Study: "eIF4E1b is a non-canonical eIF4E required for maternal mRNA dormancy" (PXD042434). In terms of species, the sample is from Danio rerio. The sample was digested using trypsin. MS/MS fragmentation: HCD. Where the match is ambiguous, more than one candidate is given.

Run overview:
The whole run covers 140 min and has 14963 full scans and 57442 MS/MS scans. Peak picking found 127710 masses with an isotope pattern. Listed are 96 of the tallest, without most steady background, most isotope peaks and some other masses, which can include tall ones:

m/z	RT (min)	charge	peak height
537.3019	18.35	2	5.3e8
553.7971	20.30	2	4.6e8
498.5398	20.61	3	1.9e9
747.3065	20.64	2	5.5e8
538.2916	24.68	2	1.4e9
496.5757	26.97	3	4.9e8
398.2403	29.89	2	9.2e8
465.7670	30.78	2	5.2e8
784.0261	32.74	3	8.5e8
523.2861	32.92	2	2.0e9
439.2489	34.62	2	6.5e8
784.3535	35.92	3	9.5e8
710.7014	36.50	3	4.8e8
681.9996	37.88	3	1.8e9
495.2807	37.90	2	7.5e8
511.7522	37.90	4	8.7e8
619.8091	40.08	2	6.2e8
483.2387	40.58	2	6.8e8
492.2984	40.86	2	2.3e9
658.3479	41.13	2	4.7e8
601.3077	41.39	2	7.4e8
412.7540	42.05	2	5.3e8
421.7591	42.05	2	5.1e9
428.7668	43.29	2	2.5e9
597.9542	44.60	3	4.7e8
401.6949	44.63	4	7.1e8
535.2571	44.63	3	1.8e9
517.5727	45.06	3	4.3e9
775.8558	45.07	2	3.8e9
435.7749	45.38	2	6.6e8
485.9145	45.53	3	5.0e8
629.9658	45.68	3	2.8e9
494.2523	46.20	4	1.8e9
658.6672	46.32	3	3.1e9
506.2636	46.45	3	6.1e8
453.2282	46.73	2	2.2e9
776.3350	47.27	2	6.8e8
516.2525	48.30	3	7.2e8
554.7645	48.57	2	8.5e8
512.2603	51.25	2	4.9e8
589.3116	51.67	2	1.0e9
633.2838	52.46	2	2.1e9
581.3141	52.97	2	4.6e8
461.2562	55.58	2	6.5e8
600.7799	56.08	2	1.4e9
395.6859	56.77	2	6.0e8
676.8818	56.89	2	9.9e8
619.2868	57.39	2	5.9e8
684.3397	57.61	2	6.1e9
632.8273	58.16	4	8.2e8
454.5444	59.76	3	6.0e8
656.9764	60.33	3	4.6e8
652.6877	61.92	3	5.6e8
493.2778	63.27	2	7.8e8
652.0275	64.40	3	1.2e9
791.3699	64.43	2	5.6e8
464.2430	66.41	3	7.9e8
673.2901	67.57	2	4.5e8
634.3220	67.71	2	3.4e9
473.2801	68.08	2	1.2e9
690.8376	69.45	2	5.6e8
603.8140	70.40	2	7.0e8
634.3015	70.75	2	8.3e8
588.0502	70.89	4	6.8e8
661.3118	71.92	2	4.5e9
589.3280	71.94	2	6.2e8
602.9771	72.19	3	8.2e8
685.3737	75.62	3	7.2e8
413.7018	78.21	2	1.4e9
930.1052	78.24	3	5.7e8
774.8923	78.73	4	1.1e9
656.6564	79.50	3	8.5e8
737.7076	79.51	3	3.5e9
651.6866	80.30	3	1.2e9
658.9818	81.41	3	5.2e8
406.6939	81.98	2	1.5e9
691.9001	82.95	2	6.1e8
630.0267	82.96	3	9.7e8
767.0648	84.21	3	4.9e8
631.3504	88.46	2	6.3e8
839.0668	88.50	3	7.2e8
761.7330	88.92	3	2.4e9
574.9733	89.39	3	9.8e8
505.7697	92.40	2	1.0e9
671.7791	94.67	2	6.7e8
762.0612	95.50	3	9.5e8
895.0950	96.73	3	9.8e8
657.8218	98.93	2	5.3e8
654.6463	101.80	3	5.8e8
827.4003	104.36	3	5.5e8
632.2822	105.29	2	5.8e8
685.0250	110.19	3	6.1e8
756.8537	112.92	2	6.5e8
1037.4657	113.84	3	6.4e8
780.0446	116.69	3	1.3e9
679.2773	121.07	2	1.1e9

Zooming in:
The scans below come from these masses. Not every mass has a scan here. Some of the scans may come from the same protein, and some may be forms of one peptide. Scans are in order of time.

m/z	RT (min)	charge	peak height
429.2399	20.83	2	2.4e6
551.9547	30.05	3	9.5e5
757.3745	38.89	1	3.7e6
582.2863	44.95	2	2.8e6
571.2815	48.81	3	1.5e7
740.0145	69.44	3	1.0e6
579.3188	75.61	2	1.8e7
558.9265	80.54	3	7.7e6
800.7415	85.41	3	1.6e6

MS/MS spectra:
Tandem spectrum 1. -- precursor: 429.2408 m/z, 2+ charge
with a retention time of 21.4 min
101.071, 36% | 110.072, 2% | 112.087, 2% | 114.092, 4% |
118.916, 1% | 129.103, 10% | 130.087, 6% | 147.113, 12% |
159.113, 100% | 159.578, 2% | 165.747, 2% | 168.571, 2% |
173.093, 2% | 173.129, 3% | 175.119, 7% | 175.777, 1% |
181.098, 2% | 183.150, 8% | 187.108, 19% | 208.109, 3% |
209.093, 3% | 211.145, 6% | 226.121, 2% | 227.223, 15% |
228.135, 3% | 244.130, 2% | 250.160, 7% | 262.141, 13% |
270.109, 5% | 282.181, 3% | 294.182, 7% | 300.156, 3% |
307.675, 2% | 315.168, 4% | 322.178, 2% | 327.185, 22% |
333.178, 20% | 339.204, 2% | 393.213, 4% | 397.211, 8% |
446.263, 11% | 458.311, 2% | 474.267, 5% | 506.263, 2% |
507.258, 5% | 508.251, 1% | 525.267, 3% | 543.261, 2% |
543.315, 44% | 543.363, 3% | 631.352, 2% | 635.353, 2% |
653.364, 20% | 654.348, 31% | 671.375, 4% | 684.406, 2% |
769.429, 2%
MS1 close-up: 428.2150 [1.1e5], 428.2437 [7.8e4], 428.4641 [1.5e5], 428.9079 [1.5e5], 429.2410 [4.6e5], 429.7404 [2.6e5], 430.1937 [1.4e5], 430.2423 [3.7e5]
Identified fragments: 147.113: y(1) +K; 262.141: y(2) +D; 333.178: y(3) +A; 446.263: y(4) +L; 543.315: y(5) +P; 671.375: y(6) +Q; 187.108: b(2) +SV; 315.168: b(3) +Q; 129.103: y(1)-H2O; 130.087: y(1)-NH3; 244.130: y(2)-H2O; 653.364: y(6)-H2O; 654.348: y(6)-NH3; 327.185: y(6)-H2O++; 159.113: a(2); 183.150: internal PL-CO; 211.145: internal PL; 226.121: internal QP; 228.135: internal VQ; 282.181: internal PLA; 300.156: internal LAD; 339.204: internal QPL; 397.211: internal PLAD; 101.071: Imm-Q
Matches:
1. SVQPLADK, 0.99

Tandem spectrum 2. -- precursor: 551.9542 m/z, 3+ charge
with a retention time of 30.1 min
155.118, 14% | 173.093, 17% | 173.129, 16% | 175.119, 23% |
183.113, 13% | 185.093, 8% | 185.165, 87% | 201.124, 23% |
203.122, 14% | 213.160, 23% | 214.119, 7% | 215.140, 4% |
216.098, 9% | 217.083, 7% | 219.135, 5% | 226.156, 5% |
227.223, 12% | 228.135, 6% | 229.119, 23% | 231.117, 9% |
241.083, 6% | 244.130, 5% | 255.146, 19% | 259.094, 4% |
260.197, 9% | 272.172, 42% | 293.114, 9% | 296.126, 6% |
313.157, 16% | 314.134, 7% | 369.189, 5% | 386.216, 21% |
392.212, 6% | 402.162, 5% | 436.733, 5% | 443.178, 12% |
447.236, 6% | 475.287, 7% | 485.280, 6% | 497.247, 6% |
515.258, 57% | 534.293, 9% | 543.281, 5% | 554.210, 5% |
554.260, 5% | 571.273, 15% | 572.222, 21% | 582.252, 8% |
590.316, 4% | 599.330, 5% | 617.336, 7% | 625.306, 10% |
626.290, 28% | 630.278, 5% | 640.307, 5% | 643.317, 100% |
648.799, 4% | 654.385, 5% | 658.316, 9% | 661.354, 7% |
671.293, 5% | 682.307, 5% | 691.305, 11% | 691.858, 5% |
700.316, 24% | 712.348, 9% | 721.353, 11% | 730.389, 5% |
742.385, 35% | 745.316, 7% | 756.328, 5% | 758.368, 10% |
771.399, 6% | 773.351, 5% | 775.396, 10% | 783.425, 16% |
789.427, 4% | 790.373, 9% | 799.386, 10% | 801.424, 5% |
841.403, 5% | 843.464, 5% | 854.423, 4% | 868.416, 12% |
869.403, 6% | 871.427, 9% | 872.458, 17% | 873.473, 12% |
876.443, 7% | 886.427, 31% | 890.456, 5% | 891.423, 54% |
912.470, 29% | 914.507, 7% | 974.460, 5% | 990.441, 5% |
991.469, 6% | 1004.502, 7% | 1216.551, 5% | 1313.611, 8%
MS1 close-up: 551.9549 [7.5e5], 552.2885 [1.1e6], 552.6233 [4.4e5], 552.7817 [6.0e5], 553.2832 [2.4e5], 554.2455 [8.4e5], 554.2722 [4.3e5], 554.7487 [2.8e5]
Identified fragments: 175.119: y(1) +R; 272.172: y(2) +P; 386.216: y(3) +N; 515.258: y(4) +E; 643.317: y(5) +Q; 742.385: y(6) +V; 871.427: y(7) +E; 1216.551: y(10) +SEE; 1313.611: y(11) +P; 721.353: y(12)++ +K; 213.160: b(2) +VI; 654.385: b(6); 783.425: b(7) +E; 392.212: b(7)++; 912.470: b(8) +E; 255.146: y(2)-NH3; 369.189: y(3)-NH3; 497.247: y(4)-H2O; 625.306: y(5)-H2O; 626.290: y(5)-NH3; 313.157: y(5)-H2O++; 712.348: y(12)-H2O++; 185.165: a(2); 185.093: internal PS; 201.124: internal EV-CO; 217.083: internal SE; 226.156: internal KP; 228.135: internal VQ; 229.119: internal EV; 241.083: internal EE-H2O; 259.094: internal EE; 296.126: internal PSE-H2O; 314.134: internal PSE; 443.178: internal PSEE; 572.222: internal PSEEE; 671.293: internal PSEEEV
Matches:
1. VIKPSEEEVQENPR, 0.99

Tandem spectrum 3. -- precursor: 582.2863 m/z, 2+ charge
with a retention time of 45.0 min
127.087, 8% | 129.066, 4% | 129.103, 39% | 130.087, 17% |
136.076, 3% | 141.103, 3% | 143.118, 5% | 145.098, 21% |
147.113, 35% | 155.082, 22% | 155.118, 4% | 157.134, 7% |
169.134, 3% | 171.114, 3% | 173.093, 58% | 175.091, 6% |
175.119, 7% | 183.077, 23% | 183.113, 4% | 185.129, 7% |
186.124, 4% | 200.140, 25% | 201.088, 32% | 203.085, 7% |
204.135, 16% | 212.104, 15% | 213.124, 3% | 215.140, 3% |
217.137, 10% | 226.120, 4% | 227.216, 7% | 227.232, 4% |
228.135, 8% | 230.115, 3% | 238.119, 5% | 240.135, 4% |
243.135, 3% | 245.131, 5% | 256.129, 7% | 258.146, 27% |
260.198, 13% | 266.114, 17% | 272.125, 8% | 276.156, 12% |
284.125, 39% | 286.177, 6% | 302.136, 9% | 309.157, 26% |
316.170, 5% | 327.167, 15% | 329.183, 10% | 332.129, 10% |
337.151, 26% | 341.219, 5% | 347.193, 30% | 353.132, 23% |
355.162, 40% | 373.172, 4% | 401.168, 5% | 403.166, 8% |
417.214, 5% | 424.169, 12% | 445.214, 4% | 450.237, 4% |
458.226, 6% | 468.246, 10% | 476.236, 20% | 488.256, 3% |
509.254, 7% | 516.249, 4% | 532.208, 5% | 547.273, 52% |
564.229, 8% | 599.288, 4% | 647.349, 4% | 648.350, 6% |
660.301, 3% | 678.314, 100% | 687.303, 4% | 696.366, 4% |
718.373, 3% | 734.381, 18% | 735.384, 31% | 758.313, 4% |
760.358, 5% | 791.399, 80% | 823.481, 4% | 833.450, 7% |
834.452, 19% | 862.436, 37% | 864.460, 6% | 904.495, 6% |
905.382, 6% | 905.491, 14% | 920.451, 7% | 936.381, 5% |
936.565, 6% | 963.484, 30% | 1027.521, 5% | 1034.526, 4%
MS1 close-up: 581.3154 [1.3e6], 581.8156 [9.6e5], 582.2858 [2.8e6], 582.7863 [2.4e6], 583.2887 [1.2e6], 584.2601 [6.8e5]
Identified fragments: 147.113: y(1) +K; 276.156: y(2) +E; 347.193: y(3) +A; 476.236: y(4) +E; 547.273: y(5) +A; 678.314: y(6) +M; 791.399: y(7) +L; 862.436: y(8) +A; 963.484: y(9) +T; 1034.526: y(10) +A; 201.088: b(2) +EA; 302.136: b(3) +T; 373.172: b(4) +A; 129.103: y(1)-H2O; 130.087: y(1)-NH3; 258.146: y(2)-H2O; 329.183: y(3)-H2O; 458.226: y(4)-H2O; 660.301: y(6)-H2O; 509.254: y(10)-NH3++; 183.077: b(2)-H2O; 284.125: b(3)-H2O; 355.162: b(4)-H2O; 468.246: b(5)-H2O; 599.288: b(6)-H2O; 173.093: a(2); 157.134: internal AL-CO; 175.091: internal MA-CO; 185.129: internal AL; 203.085: internal MA; 217.137: internal LM-CO; 245.131: internal LM; 272.125: internal AEA; 286.177: internal TAL; 316.170: internal ALM; 332.129: internal MAE; 401.168: internal AEAE; 403.166: internal MAEA; 445.214: internal LMAE
Matches:
1. EATALMAEAEK, 0.99

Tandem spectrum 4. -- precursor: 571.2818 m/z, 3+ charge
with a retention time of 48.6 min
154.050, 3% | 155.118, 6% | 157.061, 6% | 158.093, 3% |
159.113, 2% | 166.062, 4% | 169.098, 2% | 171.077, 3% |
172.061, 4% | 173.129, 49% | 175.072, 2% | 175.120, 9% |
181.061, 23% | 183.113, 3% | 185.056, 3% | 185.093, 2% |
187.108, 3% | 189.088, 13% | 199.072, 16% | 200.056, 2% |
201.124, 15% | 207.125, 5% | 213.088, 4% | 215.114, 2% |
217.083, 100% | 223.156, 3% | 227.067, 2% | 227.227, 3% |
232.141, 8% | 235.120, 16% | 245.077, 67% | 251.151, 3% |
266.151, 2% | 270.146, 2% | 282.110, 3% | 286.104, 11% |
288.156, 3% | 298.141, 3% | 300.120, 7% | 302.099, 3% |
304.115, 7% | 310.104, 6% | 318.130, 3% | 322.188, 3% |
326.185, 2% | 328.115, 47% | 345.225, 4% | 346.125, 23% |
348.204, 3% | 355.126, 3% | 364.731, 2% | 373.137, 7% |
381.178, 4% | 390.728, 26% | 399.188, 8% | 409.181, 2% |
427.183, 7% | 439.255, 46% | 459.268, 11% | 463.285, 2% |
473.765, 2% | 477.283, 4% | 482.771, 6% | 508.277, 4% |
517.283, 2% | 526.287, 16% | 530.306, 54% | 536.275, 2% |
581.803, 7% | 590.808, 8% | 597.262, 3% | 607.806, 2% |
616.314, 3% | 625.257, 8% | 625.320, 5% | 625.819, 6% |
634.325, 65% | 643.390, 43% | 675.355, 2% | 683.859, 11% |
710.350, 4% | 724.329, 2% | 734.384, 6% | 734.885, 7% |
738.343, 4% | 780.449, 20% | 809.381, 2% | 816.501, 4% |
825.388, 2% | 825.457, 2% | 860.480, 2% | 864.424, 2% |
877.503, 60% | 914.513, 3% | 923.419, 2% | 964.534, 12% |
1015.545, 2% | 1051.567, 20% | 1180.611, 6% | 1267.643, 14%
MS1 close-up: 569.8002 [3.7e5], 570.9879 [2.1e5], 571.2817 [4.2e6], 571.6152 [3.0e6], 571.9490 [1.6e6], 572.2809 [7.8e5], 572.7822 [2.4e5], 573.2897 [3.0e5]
Identified fragments: 175.120: y(1) +R; 232.141: y(2) +G; 345.225: y(3) +I; 459.268: y(4) +N; 530.306: y(5) +A; 643.390: y(6) +I; 780.449: y(7) +H; 390.728: y(7)++; 877.503: y(8) +P; 439.255: y(8)++; 964.534: y(9) +S; 482.771: y(9)++; 1051.567: y(10) +S; 526.287: y(10)++; 1180.611: y(11) +E; 590.808: y(11)++; 1267.643: y(12) +S; 634.325: y(12)++; 683.859: y(13)++ +V; 734.384: y(14)++ +T; 245.077: b(2) +DE; 346.125: b(3) +T; 158.093: y(1)-NH3; 215.114: y(2)-NH3; 860.480: y(8)-NH3; 473.765: y(9)-H2O++; 517.283: y(10)-H2O++; 581.803: y(11)-H2O++; 625.320: y(12)-H2O++; 227.067: b(2)-H2O; 328.115: b(3)-H2O; 427.183: b(4)-H2O; 217.083: a(2); 318.130: a(3); 157.061: internal SS-H2O; 159.113: internal VS-CO; 169.098: internal VS-H2O; 173.129: internal TV-CO; 175.072: internal SS; 183.113: internal TV-H2O; 185.093: internal SP; 187.108: internal VS; 201.124: internal TV; 207.125: internal PH-CO; 223.156: internal HI-CO; 235.120: internal PH; 251.151: internal HI; 270.146: internal TVS-H2O; 286.104: internal SES-H2O; 288.156: internal TVS; 304.115: internal SES; 322.188: internal HIA; 348.204: internal PHI; 625.819: y(12)-H2O++ 13C; 734.885: y(14)++ 13C
Matches:
1. DETVSESSPHIANIGR, 0.99

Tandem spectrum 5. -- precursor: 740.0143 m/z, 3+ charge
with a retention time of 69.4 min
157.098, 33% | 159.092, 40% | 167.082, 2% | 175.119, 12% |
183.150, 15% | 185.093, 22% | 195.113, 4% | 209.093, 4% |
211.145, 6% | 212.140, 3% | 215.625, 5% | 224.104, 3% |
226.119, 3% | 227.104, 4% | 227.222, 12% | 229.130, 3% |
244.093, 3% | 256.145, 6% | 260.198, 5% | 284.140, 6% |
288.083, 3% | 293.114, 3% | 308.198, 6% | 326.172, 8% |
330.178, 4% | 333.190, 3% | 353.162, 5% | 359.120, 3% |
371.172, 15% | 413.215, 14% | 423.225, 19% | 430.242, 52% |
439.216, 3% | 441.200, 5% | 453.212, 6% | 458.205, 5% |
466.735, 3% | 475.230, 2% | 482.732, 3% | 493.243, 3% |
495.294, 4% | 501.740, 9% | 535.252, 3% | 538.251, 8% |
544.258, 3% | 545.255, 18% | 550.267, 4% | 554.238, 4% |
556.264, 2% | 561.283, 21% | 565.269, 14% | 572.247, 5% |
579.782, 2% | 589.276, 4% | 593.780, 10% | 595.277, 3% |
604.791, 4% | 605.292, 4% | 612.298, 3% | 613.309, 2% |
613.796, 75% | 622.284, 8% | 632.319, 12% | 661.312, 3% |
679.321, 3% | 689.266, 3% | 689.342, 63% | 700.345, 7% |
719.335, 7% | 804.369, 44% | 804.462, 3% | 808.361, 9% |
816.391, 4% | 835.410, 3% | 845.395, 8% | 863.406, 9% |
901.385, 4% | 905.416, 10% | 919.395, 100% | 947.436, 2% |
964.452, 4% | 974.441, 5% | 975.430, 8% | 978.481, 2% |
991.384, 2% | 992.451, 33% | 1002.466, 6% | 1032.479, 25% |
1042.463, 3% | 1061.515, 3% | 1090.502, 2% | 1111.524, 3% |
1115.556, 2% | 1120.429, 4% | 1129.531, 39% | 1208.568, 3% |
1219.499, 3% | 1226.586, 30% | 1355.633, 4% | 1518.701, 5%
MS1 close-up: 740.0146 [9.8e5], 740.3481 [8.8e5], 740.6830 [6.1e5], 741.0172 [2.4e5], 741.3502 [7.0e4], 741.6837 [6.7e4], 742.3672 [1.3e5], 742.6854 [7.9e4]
Identified fragments: 175.119: y(1) +R; 333.190: y(3) +SA; 430.242: y(4) +P; 215.625: y(4)++; 561.283: y(5) +M; 632.319: y(6) +A; 689.342: y(7) +G; 804.369: y(8) +D; 919.395: y(9) +D; 1032.479: y(10) +I; 1129.531: y(11) +P; 565.269: y(11)++; 1226.586: y(12) +P; 613.796: y(12)++; 1355.633: y(13) +E; 1518.701: y(14) +Y; 185.093: b(2) +SP; 371.172: b(3) +W; 458.205: b(4) +S; 572.247: b(5) +N; 700.345: b(6) +K; 863.406: b(7) +Y; 992.451: b(8) +E; 545.255: b(9)++ +P; 593.780: b(10)++ +P; 229.130: y(2)-NH3; 413.215: y(4)-NH3; 544.258: y(5)-NH3; 901.385: y(9)-H2O; 1111.524: y(11)-H2O; 556.264: y(11)-H2O++; 1208.568: y(12)-H2O; 604.791: y(12)-H2O++; 167.082: b(2)-H2O; 353.162: b(3)-H2O; 554.238: b(5)-H2O; 845.395: b(7)-H2O; 974.441: b(8)-H2O; 975.430: b(8)-NH3; 157.098: a(2); 835.410: a(7); 964.452: a(8); 183.150: internal PI-CO; 195.113: internal PP; 209.093: internal EP-H2O; 211.145: internal PI; 227.104: internal EP; 244.093: internal DGA; 256.145: internal PW-CO; 284.140: internal PW; 288.083: internal DDG; 293.114: internal YE; 308.198: internal PPI; 326.172: internal PID; 330.178: internal SNK; 359.120: internal DDGA; 423.225: internal PPID; 441.200: internal PIDD; 493.243: internal SNKY; 535.252: internal NKYE; 538.251: internal PPIDD; 595.277: internal PPIDDG; 613.309: internal PWSNK; 159.092: Imm-W; 605.292: y(12)-H2O++ 13C
Matches:
1. SPWSNKYEPPIDDGAMPSAR, 0.99

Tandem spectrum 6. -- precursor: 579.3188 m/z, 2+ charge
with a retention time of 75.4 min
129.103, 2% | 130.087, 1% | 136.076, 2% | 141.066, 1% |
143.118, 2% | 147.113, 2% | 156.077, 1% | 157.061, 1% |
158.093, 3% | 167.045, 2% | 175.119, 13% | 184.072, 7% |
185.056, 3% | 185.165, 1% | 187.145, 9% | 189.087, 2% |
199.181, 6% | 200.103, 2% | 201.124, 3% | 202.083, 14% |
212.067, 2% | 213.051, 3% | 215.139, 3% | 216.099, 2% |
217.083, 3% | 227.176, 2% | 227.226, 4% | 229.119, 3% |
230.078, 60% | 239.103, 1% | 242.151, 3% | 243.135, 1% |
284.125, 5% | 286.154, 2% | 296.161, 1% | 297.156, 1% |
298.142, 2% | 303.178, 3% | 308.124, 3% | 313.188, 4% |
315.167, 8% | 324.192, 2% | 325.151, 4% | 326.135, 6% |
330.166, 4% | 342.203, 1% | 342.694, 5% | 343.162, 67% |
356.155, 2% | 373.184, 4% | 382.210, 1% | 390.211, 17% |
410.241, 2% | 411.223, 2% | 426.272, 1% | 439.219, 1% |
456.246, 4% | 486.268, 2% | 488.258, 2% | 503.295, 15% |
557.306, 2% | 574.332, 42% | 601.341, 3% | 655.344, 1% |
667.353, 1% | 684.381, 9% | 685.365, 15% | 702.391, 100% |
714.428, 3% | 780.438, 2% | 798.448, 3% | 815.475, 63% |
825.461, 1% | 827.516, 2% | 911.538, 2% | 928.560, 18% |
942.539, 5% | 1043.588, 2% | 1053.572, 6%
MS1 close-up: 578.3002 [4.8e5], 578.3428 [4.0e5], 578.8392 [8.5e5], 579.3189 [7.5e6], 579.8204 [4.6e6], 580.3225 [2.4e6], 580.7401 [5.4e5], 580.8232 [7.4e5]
Identified fragments: 175.119: y(1) +R; 303.178: y(2) +Q; 390.211: y(3) +S; 503.295: y(4) +L; 574.332: y(5) +A; 702.391: y(6) +Q; 815.475: y(7) +I; 928.560: y(8) +L; 1043.588: y(9) +D; 230.078: b(2) +ND; 343.162: b(3) +L; 456.246: b(4) +I; 655.344: b(6) +QA; 158.093: y(1)-NH3; 286.154: y(2)-NH3; 373.184: y(3)-NH3; 486.268: y(4)-NH3; 557.306: y(5)-NH3; 684.381: y(6)-H2O; 685.365: y(6)-NH3; 342.694: y(6)-H2O++; 798.448: y(7)-NH3; 911.538: y(8)-NH3; 212.067: b(2)-H2O; 213.051: b(2)-NH3; 325.151: b(3)-H2O; 326.135: b(3)-NH3; 439.219: b(4)-NH3; 202.083: a(2); 315.167: a(3); 199.181: internal LI-CO; 200.103: internal QA; 201.124: internal LS; 216.099: internal SQ; 227.176: internal LI; 229.119: internal DL; 242.151: internal IQ; 313.188: internal IQA; 342.203: internal DLI; 426.272: internal LIQA
Matches:
1. NDLIQALSQR, 0.99

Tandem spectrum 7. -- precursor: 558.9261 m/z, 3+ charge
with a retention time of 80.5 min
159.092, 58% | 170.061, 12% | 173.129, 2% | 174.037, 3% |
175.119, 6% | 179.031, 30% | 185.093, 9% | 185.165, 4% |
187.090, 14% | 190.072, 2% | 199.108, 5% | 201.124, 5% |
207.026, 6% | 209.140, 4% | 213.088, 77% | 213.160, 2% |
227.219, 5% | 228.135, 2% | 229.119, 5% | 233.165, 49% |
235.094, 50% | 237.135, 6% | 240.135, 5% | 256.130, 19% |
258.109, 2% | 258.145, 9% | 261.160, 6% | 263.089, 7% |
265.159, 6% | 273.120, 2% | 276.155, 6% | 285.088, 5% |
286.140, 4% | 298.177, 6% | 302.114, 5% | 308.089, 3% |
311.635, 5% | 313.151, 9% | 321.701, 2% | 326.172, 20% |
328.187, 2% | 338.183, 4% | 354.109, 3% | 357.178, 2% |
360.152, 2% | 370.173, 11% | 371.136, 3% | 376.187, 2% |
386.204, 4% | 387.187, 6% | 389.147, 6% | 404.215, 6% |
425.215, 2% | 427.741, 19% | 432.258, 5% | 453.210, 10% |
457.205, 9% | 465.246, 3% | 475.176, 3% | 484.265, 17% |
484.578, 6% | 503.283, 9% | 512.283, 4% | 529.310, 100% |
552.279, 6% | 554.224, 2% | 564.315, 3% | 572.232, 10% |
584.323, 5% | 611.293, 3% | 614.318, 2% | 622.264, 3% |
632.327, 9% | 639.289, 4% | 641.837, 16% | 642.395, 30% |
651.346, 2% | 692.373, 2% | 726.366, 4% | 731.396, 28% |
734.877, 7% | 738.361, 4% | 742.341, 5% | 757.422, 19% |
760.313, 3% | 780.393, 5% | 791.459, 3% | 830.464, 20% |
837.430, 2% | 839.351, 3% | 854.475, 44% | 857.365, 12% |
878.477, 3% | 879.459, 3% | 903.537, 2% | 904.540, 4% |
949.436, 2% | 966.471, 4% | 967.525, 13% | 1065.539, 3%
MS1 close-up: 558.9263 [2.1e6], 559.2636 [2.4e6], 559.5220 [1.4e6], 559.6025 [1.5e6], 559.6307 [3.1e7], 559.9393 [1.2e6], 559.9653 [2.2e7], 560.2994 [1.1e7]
Identified fragments: 276.155: y(2) +EK; 404.215: y(3) +Q; 503.283: y(4) +V; 632.327: y(5) +E; 731.396: y(6) +V; 830.464: y(7) +V; 967.525: y(8) +H; 484.265: y(8)++; 584.323: y(10)++ +SI; 641.837: y(11)++ +D; 734.877: y(12)++ +W; 207.026: b(2) +GC[+45.9877]; 258.145: y(2)-H2O; 386.204: y(3)-H2O; 387.187: y(3)-NH3; 614.318: y(5)-H2O; 726.366: y(12)-NH3++; 179.031: a(2); 328.187: internal VVE; 338.183: internal SIH; 357.178: internal EVQ; 371.136: internal WDS-H2O; 389.147: internal WDS; 453.210: internal DSIH; 465.246: internal HVVE; 159.092: Imm-W
Matches:
1. GC[+45.9877]WDSIHVVEVQEK, 0.90

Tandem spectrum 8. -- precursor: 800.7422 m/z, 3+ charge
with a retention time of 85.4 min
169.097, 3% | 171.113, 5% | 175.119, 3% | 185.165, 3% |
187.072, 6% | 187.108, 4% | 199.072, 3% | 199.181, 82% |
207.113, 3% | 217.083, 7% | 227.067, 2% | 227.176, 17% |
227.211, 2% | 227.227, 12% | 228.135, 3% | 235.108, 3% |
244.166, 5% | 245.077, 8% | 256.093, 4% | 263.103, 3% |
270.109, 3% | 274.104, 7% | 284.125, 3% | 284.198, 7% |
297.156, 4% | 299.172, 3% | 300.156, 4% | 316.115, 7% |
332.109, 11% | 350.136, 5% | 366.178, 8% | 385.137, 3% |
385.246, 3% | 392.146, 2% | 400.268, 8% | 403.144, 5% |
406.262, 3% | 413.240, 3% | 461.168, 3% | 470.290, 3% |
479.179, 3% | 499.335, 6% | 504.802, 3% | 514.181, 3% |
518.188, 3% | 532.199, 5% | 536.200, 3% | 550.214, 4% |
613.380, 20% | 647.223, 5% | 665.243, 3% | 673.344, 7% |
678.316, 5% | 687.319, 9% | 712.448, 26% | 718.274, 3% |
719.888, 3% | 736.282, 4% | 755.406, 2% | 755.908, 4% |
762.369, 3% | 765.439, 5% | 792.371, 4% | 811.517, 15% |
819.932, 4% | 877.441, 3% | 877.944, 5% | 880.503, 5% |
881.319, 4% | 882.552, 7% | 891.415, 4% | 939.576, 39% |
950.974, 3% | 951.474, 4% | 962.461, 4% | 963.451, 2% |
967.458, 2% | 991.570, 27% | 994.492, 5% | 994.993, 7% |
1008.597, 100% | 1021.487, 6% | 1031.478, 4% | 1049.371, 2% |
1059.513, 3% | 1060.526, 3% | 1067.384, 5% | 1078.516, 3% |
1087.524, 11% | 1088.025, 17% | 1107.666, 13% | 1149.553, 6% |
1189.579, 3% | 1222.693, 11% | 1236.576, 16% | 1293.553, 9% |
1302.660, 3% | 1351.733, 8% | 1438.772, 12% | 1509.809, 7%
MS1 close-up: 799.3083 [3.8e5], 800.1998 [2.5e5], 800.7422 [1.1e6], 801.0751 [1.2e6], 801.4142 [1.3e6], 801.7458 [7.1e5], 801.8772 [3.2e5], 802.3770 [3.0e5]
Identified fragments: none
Matches: not identified

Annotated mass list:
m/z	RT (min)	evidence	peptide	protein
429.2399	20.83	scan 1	SVQPLADK	capzb
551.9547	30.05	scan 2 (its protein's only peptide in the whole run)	VIKPSEEEVQENPR	mettl15 (rests on one peptide)
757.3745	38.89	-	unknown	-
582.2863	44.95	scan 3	EATALMAEAEK	napab
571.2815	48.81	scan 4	DETVSESSPHIANIGR	capzb
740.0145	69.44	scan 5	SPWSNKYEPPIDDGAMPSAR	capzb
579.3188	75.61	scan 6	NDLIQALSQR	capzb
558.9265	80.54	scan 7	GC[+45.9877]WDSIHVVEVQEK	capzb
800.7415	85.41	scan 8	unknown	-

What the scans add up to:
- Scans 1, 4, 5, 6 and 7: 5 peptides of F-actin-capping protein subunit beta (capzb, Q7SXP1). These scans cover residues 73-92, 146-159, 200-215, 245-252 and 260-269 of its 273 residues.